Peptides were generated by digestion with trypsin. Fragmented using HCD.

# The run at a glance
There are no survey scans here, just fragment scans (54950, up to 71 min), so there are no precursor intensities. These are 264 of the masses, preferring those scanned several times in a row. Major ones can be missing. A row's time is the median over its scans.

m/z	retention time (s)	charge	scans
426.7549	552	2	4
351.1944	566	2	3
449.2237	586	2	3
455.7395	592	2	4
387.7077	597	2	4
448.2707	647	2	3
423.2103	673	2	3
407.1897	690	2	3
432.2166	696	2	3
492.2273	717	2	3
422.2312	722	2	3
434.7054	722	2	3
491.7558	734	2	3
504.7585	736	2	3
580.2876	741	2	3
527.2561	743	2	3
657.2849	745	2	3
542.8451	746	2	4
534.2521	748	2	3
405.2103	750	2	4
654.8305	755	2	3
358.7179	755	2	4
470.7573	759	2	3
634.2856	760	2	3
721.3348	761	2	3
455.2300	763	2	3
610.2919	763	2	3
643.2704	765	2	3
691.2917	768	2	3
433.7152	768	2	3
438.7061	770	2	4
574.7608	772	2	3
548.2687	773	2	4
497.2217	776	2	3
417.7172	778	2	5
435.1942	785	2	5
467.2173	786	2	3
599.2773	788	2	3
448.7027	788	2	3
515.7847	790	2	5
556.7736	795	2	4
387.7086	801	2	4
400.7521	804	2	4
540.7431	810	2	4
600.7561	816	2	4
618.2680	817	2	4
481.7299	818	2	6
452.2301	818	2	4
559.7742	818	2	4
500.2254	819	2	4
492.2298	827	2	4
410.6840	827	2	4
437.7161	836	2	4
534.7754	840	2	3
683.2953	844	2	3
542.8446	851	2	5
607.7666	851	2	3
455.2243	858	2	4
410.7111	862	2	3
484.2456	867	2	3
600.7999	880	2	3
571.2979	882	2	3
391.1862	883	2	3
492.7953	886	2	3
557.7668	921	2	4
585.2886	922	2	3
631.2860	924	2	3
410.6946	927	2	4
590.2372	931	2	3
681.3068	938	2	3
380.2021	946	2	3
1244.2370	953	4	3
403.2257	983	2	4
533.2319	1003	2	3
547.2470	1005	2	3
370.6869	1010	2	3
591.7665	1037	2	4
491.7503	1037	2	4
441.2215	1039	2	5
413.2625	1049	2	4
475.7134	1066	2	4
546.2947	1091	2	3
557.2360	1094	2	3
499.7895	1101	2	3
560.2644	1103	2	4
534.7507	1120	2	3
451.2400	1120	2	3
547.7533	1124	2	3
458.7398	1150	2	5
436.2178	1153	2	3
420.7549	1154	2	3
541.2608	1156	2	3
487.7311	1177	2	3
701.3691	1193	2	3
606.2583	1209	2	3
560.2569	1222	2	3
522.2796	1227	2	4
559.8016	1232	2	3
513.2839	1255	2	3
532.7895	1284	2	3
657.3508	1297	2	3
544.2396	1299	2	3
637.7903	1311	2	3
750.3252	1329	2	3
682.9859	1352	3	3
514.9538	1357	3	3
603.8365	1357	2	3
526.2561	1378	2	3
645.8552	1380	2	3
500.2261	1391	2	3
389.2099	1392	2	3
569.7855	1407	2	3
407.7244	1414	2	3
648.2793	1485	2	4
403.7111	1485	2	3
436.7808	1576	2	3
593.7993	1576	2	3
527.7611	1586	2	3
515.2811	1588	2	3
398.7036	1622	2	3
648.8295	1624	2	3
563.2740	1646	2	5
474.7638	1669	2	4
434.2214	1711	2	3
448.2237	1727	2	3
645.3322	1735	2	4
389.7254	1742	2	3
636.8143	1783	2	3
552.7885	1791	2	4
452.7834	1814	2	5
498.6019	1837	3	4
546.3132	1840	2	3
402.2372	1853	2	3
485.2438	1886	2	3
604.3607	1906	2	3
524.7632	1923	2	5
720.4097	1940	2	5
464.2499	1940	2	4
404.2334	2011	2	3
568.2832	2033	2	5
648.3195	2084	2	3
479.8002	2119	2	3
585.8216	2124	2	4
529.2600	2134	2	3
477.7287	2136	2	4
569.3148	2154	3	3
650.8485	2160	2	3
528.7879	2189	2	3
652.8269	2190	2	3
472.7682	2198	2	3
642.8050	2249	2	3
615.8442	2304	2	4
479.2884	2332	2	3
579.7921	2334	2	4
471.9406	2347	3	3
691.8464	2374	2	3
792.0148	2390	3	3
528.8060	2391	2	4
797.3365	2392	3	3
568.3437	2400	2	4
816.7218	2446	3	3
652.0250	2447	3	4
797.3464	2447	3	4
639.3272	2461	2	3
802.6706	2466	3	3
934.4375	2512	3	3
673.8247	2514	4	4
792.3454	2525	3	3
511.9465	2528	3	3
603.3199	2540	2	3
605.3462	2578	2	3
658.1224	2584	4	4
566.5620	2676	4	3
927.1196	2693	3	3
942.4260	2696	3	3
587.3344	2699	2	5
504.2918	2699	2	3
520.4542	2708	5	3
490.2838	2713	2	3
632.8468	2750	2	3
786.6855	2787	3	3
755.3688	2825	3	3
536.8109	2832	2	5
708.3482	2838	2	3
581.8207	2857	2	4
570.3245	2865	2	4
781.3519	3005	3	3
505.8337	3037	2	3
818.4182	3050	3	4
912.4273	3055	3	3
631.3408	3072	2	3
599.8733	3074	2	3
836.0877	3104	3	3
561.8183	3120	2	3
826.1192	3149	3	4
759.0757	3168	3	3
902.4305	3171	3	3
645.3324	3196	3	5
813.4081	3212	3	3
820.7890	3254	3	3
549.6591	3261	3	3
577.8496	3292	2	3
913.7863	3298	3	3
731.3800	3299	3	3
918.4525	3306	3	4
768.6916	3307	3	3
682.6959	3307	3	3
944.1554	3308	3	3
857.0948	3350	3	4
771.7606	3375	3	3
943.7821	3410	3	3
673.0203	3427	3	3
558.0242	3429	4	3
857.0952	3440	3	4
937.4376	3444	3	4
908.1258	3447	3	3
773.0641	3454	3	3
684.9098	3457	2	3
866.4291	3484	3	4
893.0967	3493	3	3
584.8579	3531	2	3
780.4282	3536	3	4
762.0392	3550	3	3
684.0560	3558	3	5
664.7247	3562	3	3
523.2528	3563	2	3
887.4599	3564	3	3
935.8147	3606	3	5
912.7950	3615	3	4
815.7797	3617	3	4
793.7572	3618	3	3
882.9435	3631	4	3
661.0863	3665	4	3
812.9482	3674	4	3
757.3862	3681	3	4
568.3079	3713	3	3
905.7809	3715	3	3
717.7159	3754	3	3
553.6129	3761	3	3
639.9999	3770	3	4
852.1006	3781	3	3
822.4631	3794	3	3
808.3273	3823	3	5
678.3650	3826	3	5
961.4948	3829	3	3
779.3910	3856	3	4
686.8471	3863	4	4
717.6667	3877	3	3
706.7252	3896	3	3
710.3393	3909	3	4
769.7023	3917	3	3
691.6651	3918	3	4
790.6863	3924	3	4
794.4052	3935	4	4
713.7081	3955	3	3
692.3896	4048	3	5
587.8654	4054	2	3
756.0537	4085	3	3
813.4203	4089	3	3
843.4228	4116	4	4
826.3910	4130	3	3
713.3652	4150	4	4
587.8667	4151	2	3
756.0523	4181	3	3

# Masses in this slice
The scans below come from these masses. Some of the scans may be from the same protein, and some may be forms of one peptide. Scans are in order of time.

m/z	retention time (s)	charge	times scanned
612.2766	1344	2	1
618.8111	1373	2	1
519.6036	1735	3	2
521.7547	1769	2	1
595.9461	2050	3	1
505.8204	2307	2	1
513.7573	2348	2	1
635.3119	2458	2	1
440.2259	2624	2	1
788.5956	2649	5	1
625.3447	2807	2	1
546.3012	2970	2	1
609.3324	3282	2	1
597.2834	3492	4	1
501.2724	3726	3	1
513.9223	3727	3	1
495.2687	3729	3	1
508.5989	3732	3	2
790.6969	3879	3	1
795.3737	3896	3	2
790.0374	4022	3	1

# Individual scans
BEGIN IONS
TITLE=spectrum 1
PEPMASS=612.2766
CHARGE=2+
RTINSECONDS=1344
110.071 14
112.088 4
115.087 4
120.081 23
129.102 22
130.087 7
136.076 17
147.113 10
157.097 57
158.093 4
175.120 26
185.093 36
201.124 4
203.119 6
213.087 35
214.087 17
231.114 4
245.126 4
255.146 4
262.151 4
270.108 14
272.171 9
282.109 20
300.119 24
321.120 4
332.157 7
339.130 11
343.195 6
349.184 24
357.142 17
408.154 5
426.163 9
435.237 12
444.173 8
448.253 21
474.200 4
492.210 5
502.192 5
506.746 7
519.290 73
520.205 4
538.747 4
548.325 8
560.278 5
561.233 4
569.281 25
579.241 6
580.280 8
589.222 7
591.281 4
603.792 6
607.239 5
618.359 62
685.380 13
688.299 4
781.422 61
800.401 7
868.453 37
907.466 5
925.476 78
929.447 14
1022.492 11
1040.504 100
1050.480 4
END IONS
Best hit: FM[Oxidation]EDHIYPR (very high, 99%)
Marked peaks: 110.071: imm. H, 112.088: imm. R-NH3, 120.081: imm. F, 136.076: imm. Y, 158.093: y1-NH3+, 175.120: y1+, 231.114: b2-CH4SO+, 255.146: y2-NH3+, 272.171: y2+, 343.195: y5++, 435.237: y3+, 506.746: y8-CH4SO++, 538.747: y8++, 548.325: y4+, 580.280: precursor-CH4SO++, 685.380: y5+, 800.401: y6+, 929.447: y7+
Probable second peptide in the scan: SPDGSYVAVSSR, 2+, precursor 612.80. Ions: 185.093: b2+, 262.151: y2+, 300.119: b3+, 349.184: y3+, 357.142: b4+, 444.173: b5+, 448.253: y4+, 519.290: y5+, 607.239: b6+, 618.359: y6+, 781.422: y7+, 868.453: y8+, 925.476: y9+, 1040.504: y10+, 1050.480: b11+

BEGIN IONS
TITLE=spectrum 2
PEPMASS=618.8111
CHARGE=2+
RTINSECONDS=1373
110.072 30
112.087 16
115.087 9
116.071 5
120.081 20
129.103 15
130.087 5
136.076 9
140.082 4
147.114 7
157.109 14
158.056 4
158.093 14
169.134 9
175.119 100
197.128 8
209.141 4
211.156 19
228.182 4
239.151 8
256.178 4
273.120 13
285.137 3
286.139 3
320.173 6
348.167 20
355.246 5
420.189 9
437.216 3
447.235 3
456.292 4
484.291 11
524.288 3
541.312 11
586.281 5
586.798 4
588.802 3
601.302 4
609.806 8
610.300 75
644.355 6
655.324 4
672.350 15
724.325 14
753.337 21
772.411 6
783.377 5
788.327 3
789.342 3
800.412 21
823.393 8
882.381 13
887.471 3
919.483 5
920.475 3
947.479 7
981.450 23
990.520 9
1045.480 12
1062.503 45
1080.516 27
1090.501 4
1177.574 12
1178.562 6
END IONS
Best hit: RVVEGMQFDR (very high, 99%)
Marked peaks: 112.087: imm. R-NH3, 120.081: imm. F, 157.109: y1-H2O+, 158.093: y1-NH3+, 175.119: y1+, 228.182: a2+, 239.151: b2-NH3+, 256.178: b2+, 273.120: y2-NH3+, 286.139: VEG internal, 355.246: b3+, 420.189: y3-NH3+, 437.216: y3+, 456.292: a4+, 484.291: b4+, 524.288: b5-NH3+, 541.312: b5+, 609.806: precursor-H2O++, 610.300: precursor-NH3++, 644.355: a6+, 655.324: b6-NH3+, 672.350: b6+, 753.337: y6+, 772.411: a7+, 783.377: b7-NH3+, 800.412: b7+, 882.381: y7+, 919.483: a8+, 947.479: b8+, 981.450: y8+, 1045.480: b9-NH3+, 1062.503: b9+, 1080.516: y9+

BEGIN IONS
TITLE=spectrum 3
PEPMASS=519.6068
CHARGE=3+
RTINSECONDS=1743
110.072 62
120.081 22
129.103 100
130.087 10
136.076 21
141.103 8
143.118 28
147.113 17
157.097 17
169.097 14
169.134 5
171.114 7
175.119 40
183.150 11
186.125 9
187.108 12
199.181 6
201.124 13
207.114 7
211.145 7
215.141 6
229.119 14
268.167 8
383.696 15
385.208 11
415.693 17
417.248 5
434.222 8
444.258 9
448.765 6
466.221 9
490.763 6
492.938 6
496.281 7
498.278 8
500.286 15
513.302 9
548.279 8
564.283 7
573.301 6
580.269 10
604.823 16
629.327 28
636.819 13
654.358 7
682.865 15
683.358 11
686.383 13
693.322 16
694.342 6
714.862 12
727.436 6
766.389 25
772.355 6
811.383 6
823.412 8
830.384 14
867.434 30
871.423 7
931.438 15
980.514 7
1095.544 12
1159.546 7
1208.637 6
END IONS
Best hit: KGVLDITHEM[Oxidation]LER (very high, 99%)
Marked peaks: 110.072: imm. H, 169.097: b2-NH3+, 175.119: y1+, 186.125: b2+, 268.167: b3-NH3+, 383.696: y6-CH4SO++, 385.208: GVLD internal, 415.693: y6++, 417.248: y3+, 434.222: y7-CH4SO++, 466.221: y7++, 496.281: b5-NH3+, 498.278: precursor-CH4SO+++, 500.286: y4-CH4SO+, 513.302: b5+, 548.279: y9-CH4SO++, 564.283: y4+, 580.269: y9++, 604.823: y10-CH4SO++, 629.327: y5-CH4SO+, 636.819: y10++, 682.865: y12-CH4SO++, 693.322: y5+, 714.862: y12++, 727.436: b7+, 766.389: y6-CH4SO+, 830.384: y6+, 867.434: y7-CH4SO+, 931.438: y7+, 980.514: y8-CH4SO+, 1095.544: y9-CH4SO+, 1159.546: y9+, 1208.637: y10-CH4SO+

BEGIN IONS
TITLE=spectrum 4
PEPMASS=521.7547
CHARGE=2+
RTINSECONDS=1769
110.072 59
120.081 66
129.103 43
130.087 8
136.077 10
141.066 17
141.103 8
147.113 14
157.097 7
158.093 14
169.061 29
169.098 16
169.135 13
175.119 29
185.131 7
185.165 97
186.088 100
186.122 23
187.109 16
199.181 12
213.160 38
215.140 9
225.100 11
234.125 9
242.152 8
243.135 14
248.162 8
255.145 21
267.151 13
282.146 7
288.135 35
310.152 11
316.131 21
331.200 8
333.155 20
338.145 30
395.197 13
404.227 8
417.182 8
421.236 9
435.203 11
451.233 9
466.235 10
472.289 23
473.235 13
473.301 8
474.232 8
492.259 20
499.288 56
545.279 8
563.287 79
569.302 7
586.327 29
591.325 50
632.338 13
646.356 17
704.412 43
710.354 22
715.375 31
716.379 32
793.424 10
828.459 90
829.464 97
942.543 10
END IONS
Best hit: ANFFPAM[Oxidation]TK (very high, 99%)
Marked peaks: 120.081: imm. F, 129.103: y1-H2O+, 130.087: y1-NH3+, 147.113: y1+, 158.093: a2+, 169.061: b2-NH3+, 186.088: b2+, 248.162: y2+, 282.146: y5++, 316.131: b3-NH3+, 331.200: y3-CH4SO+, 333.155: b3+, 395.197: y3+, 417.182: PAM[Oxidation]T internal, 466.235: y4+, 499.288: y5-CH4SO+, 545.279: y5-H2O+, 563.287: y5+, 646.356: y6-CH4SO+, 710.354: y6+, 793.424: y7-CH4SO+

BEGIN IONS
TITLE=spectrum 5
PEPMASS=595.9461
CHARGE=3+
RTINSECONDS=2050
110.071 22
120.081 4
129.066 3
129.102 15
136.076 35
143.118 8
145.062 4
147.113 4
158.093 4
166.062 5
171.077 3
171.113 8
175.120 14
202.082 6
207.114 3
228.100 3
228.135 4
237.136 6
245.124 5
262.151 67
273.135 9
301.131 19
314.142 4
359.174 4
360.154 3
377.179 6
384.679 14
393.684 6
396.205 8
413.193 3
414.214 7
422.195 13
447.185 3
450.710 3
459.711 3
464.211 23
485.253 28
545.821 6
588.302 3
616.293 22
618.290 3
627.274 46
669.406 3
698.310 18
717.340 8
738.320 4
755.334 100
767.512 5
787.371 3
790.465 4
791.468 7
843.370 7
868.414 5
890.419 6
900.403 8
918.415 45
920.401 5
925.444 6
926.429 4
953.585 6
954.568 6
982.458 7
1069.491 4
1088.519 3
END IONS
Best hit: HYLAMTSGGLGAYSDSR (very high, 99%)
Marked peaks: 110.071: imm. H, 129.066: GA internal, 136.076: imm. Y, 143.118: GL-CO internal, 145.062: SG internal, 158.093: y1-NH3+, 171.113: GL internal, 175.120: y1+, 202.082: SGG internal, 228.135: GGL internal, 245.124: y2-NH3+, 262.151: y2+, 273.135: a2+, 301.131: b2+, 314.142: y5++, 359.174: b6++, 360.154: y3-NH3+, 377.179: y3+, 393.684: b7-H2O++, 396.205: b3-H2O+, 414.214: b3+, 422.195: b8-H2O++, 447.185: y4-NH3+, 450.710: b9-H2O++, 459.711: b9++, 464.211: y4+, 485.253: b4+, 616.293: b5+, 627.274: y5+, 698.310: y6+, 717.340: b6+, 755.334: y7+, 868.414: y8+, 890.419: a9+, 900.403: b9-H2O+, 918.415: b9+, 925.444: y9+, 982.458: y10+, 1069.491: y11+, 1088.519: b11+

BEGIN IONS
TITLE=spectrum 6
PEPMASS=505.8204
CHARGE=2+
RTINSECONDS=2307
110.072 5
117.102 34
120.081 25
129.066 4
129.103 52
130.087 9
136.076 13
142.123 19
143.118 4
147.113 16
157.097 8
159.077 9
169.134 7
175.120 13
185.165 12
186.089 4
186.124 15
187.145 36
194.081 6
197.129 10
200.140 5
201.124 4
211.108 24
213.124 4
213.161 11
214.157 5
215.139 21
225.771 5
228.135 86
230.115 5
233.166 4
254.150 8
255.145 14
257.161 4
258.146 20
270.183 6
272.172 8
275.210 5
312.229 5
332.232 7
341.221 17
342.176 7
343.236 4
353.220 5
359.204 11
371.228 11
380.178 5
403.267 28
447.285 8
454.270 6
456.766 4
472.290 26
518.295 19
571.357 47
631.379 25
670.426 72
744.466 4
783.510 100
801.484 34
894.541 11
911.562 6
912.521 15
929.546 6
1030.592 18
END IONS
Best hit: VQIVVISPR (very high, 99%)
Marked peaks: 175.120: y1+, 185.165: IV-CO internal, 200.140: a2+, 201.124: IS internal, 211.108: b2-NH3+, 213.161: IV internal, 228.135: b2+, 255.145: y2-NH3+, 272.172: y2+, 312.229: IVV internal, 341.221: b3+, 342.176: y3-NH3+, 359.204: y3+, 447.285: y8-H2O++, 472.290: y4+, 571.357: y5+, 670.426: y6+, 783.510: y7+, 894.541: y8-NH3+, 911.562: y8+

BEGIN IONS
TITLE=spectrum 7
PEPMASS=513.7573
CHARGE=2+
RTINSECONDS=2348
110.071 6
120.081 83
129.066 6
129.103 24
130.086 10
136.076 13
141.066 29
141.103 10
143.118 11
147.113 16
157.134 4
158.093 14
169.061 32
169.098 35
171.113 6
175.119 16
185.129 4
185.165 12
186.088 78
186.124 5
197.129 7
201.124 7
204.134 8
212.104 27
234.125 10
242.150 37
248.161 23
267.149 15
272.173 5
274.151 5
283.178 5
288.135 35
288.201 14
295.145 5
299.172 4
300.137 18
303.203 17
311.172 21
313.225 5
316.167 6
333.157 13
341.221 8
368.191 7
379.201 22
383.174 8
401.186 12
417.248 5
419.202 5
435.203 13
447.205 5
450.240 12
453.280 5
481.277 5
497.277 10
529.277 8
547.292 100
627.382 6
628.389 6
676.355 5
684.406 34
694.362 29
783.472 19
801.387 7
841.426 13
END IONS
Against scan 4, this peptide measures about 15.99 Da lighter. The peaks in common include scan 4's b2+, b3+, y1+ and y2+. Moved by the same mass, divided by the ion's charge: that scan's y3+ to 379.201, y4+ to 450.240, y5+ to 547.292, y5++ to 274.151, y6+ to 694.362.
Best hit: ANFFPAMTK (very high, 99%)
Marked peaks: 120.081: imm. F, 129.103: y1-H2O+, 130.086: y1-NH3+, 141.103: PA-CO internal, 147.113: y1+, 158.093: a2+, 169.061: b2-NH3+, 169.098: PA internal, 186.088: b2+, 248.161: y2+, 267.149: FF-CO internal, 274.151: y5++, 295.145: FF internal, 300.137: PAM internal, 316.167: FPA internal, 333.157: b3+, 379.201: y3+, 401.186: PAMT internal, 447.205: FPAM internal, 450.240: y4+, 529.277: y5-H2O+, 547.292: y5+, 676.355: y6-H2O+, 694.362: y6+, 841.426: y7+
Probable second peptide in the scan: AGIVGLPNVGK, 2+, precursor 512.81. Ions: 129.066: b2+, 204.134: y2+, 242.150: b3+, 303.203: y3+, 341.221: b4+, 417.248: y4+, 627.382: y6+, 684.406: y7+, 783.472: y8+

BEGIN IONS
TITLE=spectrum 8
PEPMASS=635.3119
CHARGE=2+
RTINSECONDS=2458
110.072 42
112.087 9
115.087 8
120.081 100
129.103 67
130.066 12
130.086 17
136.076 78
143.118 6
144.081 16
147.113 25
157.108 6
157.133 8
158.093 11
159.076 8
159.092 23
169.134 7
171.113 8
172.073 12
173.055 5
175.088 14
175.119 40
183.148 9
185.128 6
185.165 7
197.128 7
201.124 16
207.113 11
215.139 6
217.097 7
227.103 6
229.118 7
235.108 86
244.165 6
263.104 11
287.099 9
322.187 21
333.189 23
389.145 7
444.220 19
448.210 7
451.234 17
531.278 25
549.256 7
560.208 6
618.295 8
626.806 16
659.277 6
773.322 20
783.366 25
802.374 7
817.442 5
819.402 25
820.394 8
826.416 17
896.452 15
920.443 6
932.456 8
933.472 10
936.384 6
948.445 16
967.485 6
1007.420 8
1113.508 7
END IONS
Best hit: RATDLFDEFR (very high, 99%)
Marked peaks: 112.087: imm. R-NH3, 120.081: imm. F, 157.108: y1-H2O+, 158.093: y1-NH3+, 175.119: y1+, 322.187: y2+, 444.220: b4+, 451.234: y3+, 626.806: precursor-NH3++, 802.374: b7-NH3+, 819.402: b7+, 826.416: y6+, 920.443: a8+, 948.445: b8+, 1113.508: y9+

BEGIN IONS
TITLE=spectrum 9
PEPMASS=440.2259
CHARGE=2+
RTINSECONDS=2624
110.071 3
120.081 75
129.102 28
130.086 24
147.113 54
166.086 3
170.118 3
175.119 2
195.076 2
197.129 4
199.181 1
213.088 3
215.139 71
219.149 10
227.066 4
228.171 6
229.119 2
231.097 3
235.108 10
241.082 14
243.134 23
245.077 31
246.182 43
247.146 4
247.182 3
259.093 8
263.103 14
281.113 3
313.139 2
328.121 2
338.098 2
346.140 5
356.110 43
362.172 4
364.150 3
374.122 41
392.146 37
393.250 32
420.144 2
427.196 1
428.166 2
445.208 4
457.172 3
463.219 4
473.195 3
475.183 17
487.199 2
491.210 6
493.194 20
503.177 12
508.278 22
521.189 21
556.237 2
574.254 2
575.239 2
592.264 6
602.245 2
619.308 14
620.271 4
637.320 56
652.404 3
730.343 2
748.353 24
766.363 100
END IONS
Best hit: LEEDFVK (low, 50%); alternatively IEEDFVK (low, 50%)
Marked peaks for the leading candidate: 120.081: imm. F, 129.102: y1-H2O+, 130.086: y1-NH3+, 147.113: y1+, 215.139: a2+, 219.149: FV-CO internal, 227.066: ED-H2O internal, 228.171: y2-H2O+, 231.097: EE-CO internal, 235.108: DF-CO internal, 241.082: EE-H2O internal, 243.134: b2+, 245.077: ED internal, 246.182: y2+, 247.146: FV internal, 247.182: y2+ M+1, 259.093: EE internal, 263.103: DF internal, 356.110: EED-H2O internal, 362.172: DFV internal, 374.122: EED internal, 392.146: EDF internal, 393.250: y3+, 508.278: y4+, 521.189: EEDF internal, 619.308: y5-H2O+, 637.320: y5+, 748.353: y6-H2O+, 766.363: y6+

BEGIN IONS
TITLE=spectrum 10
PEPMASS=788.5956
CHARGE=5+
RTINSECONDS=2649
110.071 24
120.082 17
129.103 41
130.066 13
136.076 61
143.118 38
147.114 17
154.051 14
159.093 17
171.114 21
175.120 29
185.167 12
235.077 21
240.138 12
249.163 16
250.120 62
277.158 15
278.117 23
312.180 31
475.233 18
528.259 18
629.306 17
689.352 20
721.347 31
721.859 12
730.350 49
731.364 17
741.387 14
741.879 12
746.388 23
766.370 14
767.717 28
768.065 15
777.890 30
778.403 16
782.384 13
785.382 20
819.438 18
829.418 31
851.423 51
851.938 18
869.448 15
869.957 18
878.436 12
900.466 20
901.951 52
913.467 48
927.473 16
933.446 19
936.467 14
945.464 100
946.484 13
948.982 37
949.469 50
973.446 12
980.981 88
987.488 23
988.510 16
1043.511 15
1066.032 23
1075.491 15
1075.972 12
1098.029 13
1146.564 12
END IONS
Best hit: NYTTERPVNAVTM[Oxidation]SPLLNHVVLGGGQDASAVTTTDHR as its M+1 isotope (moderate, 80%)
Marked peaks: 110.071: imm. H, 136.076: imm. Y, 175.120: y1+, 250.120: a2+, 278.117: b2+, 312.180: y2+, 528.259: y4+, 629.306: y5+, 730.350: y6+, 829.418: y7+, 900.466: y8+, 987.488: y9+, 1066.032: y21-NH3++, 1146.564: b10+

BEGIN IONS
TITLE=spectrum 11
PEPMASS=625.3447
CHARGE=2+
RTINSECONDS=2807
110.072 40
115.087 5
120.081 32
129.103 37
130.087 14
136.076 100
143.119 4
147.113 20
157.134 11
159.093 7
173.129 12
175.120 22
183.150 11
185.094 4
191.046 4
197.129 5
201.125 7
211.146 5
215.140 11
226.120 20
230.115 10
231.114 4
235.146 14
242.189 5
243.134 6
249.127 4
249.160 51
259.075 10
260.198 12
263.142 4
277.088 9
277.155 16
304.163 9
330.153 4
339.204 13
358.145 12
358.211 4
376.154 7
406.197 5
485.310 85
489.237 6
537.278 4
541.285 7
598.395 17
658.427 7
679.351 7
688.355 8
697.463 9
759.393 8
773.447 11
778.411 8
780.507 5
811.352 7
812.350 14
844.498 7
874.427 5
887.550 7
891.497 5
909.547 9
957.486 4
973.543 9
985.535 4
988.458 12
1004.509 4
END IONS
Best hit: YLEM[Oxidation]VLPQIK (high, 95%)
Marked peaks: 129.103: y1-H2O+, 130.087: y1-NH3+, 136.076: imm. Y, 147.113: y1+, 183.150: LP-CO internal, 211.146: LP internal, 215.140: LE-CO internal, 226.120: PQ internal, 242.189: y2-H2O+, 243.134: LE internal, 249.160: a2+, 259.075: EM[Oxidation]-H2O internal, 260.198: y2+, 277.088: EM[Oxidation] internal, 277.155: b2+, 339.204: LPQ internal, 358.145: EM[Oxidation]V-H2O internal, 376.154: EM[Oxidation]V internal, 406.197: b3+, 485.310: y4+, 489.237: b4-CH4SO+, 598.395: y5+, 697.463: y6+, 844.498: y7+, 909.547: y8-CH4SO+, 973.543: y8+

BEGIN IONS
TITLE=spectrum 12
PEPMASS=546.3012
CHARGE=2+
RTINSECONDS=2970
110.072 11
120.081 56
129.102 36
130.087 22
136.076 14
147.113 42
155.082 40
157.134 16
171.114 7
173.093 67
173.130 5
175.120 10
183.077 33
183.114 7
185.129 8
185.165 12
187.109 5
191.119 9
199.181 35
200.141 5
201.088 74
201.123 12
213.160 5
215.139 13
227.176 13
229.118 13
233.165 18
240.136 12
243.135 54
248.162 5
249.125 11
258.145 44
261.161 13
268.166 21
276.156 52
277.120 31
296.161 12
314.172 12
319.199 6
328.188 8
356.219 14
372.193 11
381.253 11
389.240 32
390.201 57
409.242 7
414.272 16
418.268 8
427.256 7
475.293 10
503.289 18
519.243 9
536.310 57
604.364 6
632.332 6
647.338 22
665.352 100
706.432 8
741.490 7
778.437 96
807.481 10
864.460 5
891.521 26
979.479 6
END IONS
Best hit: EAIIEFIEK (moderate, 65%); alternatively EALIEFIEK (very low, 35%)
Marked peaks for the leading candidate: 120.081: imm. F, 129.102: y1-H2O+, 130.087: y1-NH3+, 147.113: y1+, 157.134: AI-CO internal, 173.093: a2+, 183.077: b2-H2O+, 185.129: AI internal, 199.181: II-CO internal, 201.088: b2+, 215.139: IE-CO internal, 227.176: II internal, 233.165: FI-CO internal, 243.135: IE internal, 249.125: EF-CO internal, 258.145: y2-H2O+, 261.161: FI internal, 276.156: y2+, 277.120: EF internal, 296.161: b3-H2O+, 314.172: b3+, 356.219: IIE internal, 372.193: IEF-H2O internal, 389.240: y3+, 390.201: IEF internal, 409.242: b4-H2O+, 427.256: b4+, 503.289: IIEF internal, 519.243: EFIE internal, 536.310: y4+, 647.338: y5-H2O+, 665.352: y5+, 778.437: y6+, 891.521: y7+

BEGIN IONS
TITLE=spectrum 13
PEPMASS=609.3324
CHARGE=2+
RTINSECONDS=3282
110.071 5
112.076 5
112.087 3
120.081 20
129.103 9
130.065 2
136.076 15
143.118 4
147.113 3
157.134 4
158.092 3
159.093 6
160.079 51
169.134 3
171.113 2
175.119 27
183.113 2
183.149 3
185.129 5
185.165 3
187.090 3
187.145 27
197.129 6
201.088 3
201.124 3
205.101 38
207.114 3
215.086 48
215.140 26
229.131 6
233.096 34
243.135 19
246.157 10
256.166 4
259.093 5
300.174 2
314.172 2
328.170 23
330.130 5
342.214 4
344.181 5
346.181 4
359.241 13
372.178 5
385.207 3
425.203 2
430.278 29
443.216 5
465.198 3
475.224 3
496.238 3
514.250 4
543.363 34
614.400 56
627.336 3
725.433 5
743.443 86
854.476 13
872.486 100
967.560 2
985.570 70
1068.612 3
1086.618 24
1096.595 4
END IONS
Best hit: MTLEEALAIAR (very high, 99%)
Marked peaks: 112.087: imm. R-NH3, 157.134: AL-CO internal, 158.092: y1-NH3+, 175.119: y1+, 185.129: AL internal, 187.145: TL-CO internal, 197.129: TL-H2O internal, 201.088: EA internal, 205.101: a2+, 215.086: b2-H2O+, 215.140: TL internal, 229.131: y2-NH3+, 233.096: b2+, 243.135: LE internal, 246.157: y2+, 256.166: ALA internal, 259.093: EE internal, 314.172: EAL internal, 328.170: b3-H2O+, 330.130: EEA internal, 342.214: y3-NH3+, 344.181: TLE internal, 346.181: b3+, 359.241: y3+, 372.178: LEE internal, 385.207: EALA internal, 430.278: y4+, 443.216: LEEA internal, 475.224: b4+, 543.363: y5+, 614.400: y6+, 725.433: y7-H2O+, 743.443: y7+, 854.476: y8-H2O+, 872.486: y8+, 967.560: y9-H2O+, 985.570: y9+, 1068.612: y10-H2O+, 1086.618: y10+

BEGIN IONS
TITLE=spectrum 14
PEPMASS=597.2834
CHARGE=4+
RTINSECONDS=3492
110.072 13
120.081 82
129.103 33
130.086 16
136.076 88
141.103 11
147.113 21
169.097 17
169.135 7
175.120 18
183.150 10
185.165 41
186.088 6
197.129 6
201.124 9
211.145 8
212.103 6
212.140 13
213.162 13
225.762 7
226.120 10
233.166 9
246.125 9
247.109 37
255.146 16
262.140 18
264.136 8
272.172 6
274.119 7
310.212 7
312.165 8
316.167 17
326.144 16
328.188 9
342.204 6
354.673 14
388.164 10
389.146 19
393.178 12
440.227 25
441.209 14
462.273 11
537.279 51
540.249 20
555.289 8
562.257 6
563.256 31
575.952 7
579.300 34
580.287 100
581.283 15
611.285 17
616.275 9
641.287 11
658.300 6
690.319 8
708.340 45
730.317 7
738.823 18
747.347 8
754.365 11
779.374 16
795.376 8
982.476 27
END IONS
Best hit: TYQM[Oxidation]DNKLDGFYIAPAFMDK as its M+2 isotope (high, 90%)
Marked peaks: 120.081: imm. F, 129.103: y1-H2O+, 130.086: y1-NH3+, 136.076: imm. Y, 147.113: y1+, 247.109: b2-H2O+, 262.140: y2+, 316.167: PAF internal, 354.673: y6++, 393.178: b3+, 540.249: y4+, 563.256: b9++, 611.285: y5+, 708.340: y6+, 779.374: y7+, 795.376: precursor+++

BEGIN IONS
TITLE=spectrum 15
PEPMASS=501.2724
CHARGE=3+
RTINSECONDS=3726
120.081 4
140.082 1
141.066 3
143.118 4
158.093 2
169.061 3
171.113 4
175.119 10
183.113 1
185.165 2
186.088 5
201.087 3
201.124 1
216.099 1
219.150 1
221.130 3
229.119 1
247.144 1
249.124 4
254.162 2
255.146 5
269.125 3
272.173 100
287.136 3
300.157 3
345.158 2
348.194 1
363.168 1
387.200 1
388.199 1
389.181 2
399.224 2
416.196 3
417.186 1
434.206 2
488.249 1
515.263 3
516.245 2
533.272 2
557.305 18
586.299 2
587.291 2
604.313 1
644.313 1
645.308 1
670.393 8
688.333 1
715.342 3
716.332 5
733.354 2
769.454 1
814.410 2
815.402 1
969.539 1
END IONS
Best hit: ANTFVAEVLGLDPR (very high, 99%)
Marked peaks: 120.081: imm. F, 143.118: VA-CO internal, 158.093: a2+, 169.061: b2-NH3+, 171.113: VA internal, 175.119: y1+, 186.088: b2+, 201.087: AE internal, 201.124: EV-CO internal, 216.099: NT internal, 219.150: FV-CO internal, 221.130: TF-CO internal, 229.119: EV internal, 247.144: FV internal, 249.124: TF internal, 254.162: y2-H2O+, 255.146: y2-NH3+, 269.125: b3-H2O+, 272.173: y2+, 287.136: b3+, 300.157: VAE internal, 345.158: NTF-H2O internal, 348.194: TFV internal, 363.168: NTF internal, 387.200: y3+, 399.224: VAEV internal, 416.196: b4-H2O+, 434.206: b4+, 515.263: b5-H2O+, 516.245: b5-NH3+, 533.272: b5+, 557.305: y5+, 586.299: b6-H2O+, 604.313: b6+, 670.393: y6+, 715.342: b7-H2O+, 716.332: b7-NH3+, 733.354: b7+, 769.454: y7+, 814.410: b8-H2O+, 815.402: b8-NH3+, 969.539: y9+

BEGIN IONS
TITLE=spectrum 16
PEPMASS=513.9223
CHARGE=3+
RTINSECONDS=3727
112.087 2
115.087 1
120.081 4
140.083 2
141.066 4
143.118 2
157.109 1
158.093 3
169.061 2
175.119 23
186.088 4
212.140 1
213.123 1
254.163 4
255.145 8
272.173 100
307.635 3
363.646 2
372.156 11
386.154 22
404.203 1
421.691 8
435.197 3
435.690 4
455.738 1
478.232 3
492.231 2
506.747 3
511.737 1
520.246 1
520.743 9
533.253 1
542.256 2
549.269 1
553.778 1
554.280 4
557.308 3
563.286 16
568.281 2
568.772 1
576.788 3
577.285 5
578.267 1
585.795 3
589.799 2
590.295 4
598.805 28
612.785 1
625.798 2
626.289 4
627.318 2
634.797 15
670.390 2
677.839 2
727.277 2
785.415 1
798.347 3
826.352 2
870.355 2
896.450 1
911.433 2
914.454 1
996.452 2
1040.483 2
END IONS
Against scan 15, this peptide measures about 37.95 Da heavier. Shared peaks include scan 15's b2+, y1+, y2+, y5+ and y6+.
Best hit: ANTFVAEVLGLDPR with a calcium ion in place of two protons (+37.947 Da) (unlocalised) (high, 90%)
Marked peaks: 112.087: imm. R-NH3, 120.081: imm. F, 157.109: y1-H2O+, 158.093: a2+, 169.061: b2-NH3+, 175.119: y1+, 186.088: b2+, 254.163: y2-H2O+, 255.145: y2-NH3+, 272.173: y2+, 553.778: y10++, 557.308: y5+, 627.318: y11++, 670.390: y6+, 677.839: y12++, 1040.483: b10+

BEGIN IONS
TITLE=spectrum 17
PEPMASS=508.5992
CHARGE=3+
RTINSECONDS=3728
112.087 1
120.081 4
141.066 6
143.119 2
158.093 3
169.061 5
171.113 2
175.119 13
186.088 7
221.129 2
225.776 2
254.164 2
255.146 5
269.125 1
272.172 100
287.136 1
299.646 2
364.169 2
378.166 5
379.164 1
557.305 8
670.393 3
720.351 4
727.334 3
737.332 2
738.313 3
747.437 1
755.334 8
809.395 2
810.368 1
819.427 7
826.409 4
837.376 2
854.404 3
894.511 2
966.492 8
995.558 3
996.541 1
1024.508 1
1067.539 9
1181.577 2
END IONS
Relative to scan 15, the neutral mass is about 21.98 Da heavier. The peaks in common include that scan's b2+, b3+, y1+, y2+, y5+ and y6+. Moved by the same mass: that scan's b7+ to 755.334.
Best hit: ANTFVAEVLGLDPR plus a sodium ion in place of a proton (+21.982 Da), site not determined (high, 90%)
Marked peaks: 112.087: imm. R-NH3, 120.081: imm. F, 143.119: VA-CO internal, 158.093: a2+, 169.061: b2-NH3+, 171.113: VA internal, 175.119: y1+, 186.088: b2+, 254.164: y2-H2O+, 255.146: y2-NH3+, 269.125: b3-H2O+, 272.172: y2+, 287.136: b3+, 557.305: y5+, 670.393: y6+, 737.332: b7-H2O+, 738.313: b7-NH3+, 755.334: b7+, 826.409: a8+, 837.376: b8-NH3+, 854.404: b8+, 1024.508: b10+

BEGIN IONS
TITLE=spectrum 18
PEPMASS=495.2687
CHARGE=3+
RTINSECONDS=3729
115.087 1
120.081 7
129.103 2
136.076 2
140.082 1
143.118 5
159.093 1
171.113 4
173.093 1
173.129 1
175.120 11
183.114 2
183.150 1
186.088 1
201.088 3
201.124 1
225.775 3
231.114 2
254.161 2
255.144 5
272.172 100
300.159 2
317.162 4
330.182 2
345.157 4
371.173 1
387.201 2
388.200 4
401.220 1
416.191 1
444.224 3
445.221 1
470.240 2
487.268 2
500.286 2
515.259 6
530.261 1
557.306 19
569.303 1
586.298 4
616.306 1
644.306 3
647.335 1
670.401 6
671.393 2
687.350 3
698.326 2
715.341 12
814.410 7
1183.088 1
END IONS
Relative to scan 15, the neutral mass is about 18.01 Da lighter. Recurring here: that scan's b2+, y1+, y2+, y3+, y5+ and y6+. Moved by the same mass: scan 15's b4+ to 416.191, b5+ to 515.259, b6+ to 586.298, b7+ to 715.341.
Best hit: ANT[Dehydrated]FVAEVLGLDPR (moderate, 80%)
Marked peaks: 120.081: imm. F, 143.118: VA-CO internal, 171.113: VA internal, 173.093: AE-CO internal, 175.120: y1+, 186.088: b2+, 201.088: AE internal, 231.114: T[Dehydrated]F internal, 254.161: y2-H2O+, 255.144: y2-NH3+, 272.172: y2+, 300.159: VAE internal, 330.182: T[Dehydrated]FV internal, 345.157: NT[Dehydrated]F internal, 387.201: y3+, 388.200: a4+, 401.220: T[Dehydrated]FVA internal, 416.191: b4+, 444.224: NT[Dehydrated]FV internal, 487.268: a5+, 500.286: y4+, 515.259: b5+, 557.306: y5+, 586.298: b6+, 670.401: y6+, 687.350: a7+, 698.326: b7-NH3+, 715.341: b7+, 814.410: b8+

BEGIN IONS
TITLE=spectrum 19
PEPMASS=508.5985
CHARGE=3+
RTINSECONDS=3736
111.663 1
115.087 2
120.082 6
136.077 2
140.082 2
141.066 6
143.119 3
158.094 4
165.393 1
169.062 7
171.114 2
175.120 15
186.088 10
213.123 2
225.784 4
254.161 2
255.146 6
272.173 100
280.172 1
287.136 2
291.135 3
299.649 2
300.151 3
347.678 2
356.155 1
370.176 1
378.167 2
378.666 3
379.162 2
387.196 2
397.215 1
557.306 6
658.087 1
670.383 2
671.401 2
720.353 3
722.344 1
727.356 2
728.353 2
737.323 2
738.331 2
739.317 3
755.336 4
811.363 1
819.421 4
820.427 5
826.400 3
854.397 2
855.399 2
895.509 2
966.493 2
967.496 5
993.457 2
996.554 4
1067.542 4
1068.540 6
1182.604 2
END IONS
Same precursor as scan 17 and at about the same time. Shared peaks include that scan's b2+, b3+, b7+, b8+, y1+, y2+, y5+ and y6+.
Best hit: ANTFVAEVLGLDPR plus a sodium ion in place of a proton (+21.982 Da), site not determined (high, 90%)
Marked peaks: 120.082: imm. F, 143.119: VA-CO internal, 158.094: a2+, 169.062: b2-NH3+, 171.114: VA internal, 175.120: y1+, 186.088: b2+, 254.161: y2-H2O+, 255.146: y2-NH3+, 272.173: y2+, 287.136: b3+, 370.176: y3-NH3+, 387.196: y3+, 557.306: y5+, 670.383: y6+, 737.323: b7-H2O+, 755.336: b7+, 854.397: b8+, 967.496: b9+

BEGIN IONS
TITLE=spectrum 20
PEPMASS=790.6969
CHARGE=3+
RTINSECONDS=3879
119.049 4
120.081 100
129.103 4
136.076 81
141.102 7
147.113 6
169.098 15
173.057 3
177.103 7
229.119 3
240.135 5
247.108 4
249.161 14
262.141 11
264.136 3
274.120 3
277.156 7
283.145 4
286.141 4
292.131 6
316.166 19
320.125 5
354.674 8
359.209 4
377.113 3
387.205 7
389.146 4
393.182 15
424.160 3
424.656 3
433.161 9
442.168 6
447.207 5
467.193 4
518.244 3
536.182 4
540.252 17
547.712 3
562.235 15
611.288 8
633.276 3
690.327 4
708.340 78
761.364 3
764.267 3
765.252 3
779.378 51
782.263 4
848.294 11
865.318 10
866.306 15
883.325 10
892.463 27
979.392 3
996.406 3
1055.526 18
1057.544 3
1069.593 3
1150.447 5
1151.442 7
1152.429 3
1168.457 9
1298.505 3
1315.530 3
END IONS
Best hit: TYQMDN[Deamidated]KLDGFYIAPAFMDK as its M+1 isotope (moderate, 70%); alternatively TYQ[Deamidated]MDNKLDGFYIAPAFMDK as its M+1 isotope (very low, 15%); alternatively TYQMDNKLDGFYIAPAFMDK as its M+2 isotope (very low, 5%)
Marked peaks for the leading candidate: 120.081: imm. F, 129.103: y1-H2O+, 136.076: imm. Y, 141.102: AP-CO internal, 147.113: y1+, 169.098: AP internal, 173.057: DG internal, 229.119: LD internal, 240.135: APA internal, 247.108: b2-H2O+, 249.161: YI-CO internal, 262.141: y2+, 264.136: YQ-CO internal, 277.156: YI internal, 286.141: LDG internal, 292.131: YQ internal, 316.166: PAF internal, 320.125: DGF internal, 354.674: y6++, 387.205: APAF internal, 393.182: b3+, 447.207: PAFM internal, 540.252: y4+, 562.235: PAFMD internal, 611.288: y5+, 690.327: y6-H2O+, 708.340: y6+, 761.364: y7-H2O+, 779.378: y7+, 892.463: y8+, 1055.526: y9+

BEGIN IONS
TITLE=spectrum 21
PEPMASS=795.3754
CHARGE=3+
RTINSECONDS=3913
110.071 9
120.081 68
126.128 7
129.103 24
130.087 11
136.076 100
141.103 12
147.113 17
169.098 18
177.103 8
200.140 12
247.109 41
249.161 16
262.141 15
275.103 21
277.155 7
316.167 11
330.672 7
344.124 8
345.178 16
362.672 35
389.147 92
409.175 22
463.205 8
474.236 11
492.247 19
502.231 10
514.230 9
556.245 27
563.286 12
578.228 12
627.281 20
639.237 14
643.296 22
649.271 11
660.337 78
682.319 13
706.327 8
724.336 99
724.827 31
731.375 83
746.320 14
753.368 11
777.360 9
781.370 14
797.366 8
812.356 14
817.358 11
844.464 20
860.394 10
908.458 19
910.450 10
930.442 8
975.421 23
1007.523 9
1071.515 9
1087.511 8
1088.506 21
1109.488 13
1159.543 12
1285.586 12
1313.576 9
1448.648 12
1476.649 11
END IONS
Best hit: none found

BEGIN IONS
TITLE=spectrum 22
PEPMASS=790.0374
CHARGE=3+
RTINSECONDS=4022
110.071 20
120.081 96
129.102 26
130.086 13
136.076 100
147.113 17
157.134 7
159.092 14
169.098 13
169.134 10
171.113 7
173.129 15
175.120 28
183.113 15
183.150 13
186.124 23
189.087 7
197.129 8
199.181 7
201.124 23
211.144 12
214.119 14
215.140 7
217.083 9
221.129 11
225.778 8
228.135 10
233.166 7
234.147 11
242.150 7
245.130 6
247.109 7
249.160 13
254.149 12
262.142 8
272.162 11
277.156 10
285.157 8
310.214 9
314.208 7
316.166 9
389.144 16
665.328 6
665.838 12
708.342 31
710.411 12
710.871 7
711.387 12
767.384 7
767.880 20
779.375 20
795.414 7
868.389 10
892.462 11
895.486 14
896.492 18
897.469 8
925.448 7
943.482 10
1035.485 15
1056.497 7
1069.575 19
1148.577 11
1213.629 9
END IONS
Best hit: TYQMDNKLDGFYIAPAFMDK (high, 90%)
Marked peaks: 120.081: imm. F, 129.102: y1-H2O+, 130.086: y1-NH3+, 136.076: imm. Y, 147.113: y1+, 247.109: b2-H2O+, 262.142: y2+, 316.166: PAF internal, 708.342: y6+, 779.375: y7+, 892.462: y8+

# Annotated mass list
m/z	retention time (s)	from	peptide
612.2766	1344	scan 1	FM[Oxidation]EDHIYPR
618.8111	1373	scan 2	RVVEGMQFDR
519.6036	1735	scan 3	KGVLDITHEM[Oxidation]LER
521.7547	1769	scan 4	ANFFPAM[Oxidation]TK
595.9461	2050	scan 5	HYLAMTSGGLGAYSDSR
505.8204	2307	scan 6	VQIVVISPR
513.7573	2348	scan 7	ANFFPAMTK
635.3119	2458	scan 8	RATDLFDEFR
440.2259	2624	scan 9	LEEDFVK (I or L uncertain)
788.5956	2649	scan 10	NYTTERPVNAVTM[Oxidation]SPLLNHVVLGGGQDASAVTTTDHR as its M+1 isotope (uncertain)
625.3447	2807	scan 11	YLEM[Oxidation]VLPQIK
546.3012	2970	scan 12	EAIIEFIEK (I or L uncertain)
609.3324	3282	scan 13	MTLEEALAIAR
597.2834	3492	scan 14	TYQM[Oxidation]DNKLDGFYIAPAFMDK as its M+2 isotope
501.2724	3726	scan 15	ANTFVAEVLGLDPR
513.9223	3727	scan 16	ANTFVAEVLGLDPR plus a calcium ion in place of two protons (+37.947 Da), site not determined
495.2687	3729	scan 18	ANT[Dehydrated]FVAEVLGLDPR (uncertain)
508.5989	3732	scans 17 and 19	ANTFVAEVLGLDPR and a sodium ion in place of a proton (+21.982 Da), position not fixed by the fragments
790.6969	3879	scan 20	TYQMDN[Deamidated]KLDGFYIAPAFMDK as its M+1 isotope (uncertain)
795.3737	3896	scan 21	not assigned
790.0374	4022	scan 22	TYQMDNKLDGFYIAPAFMDK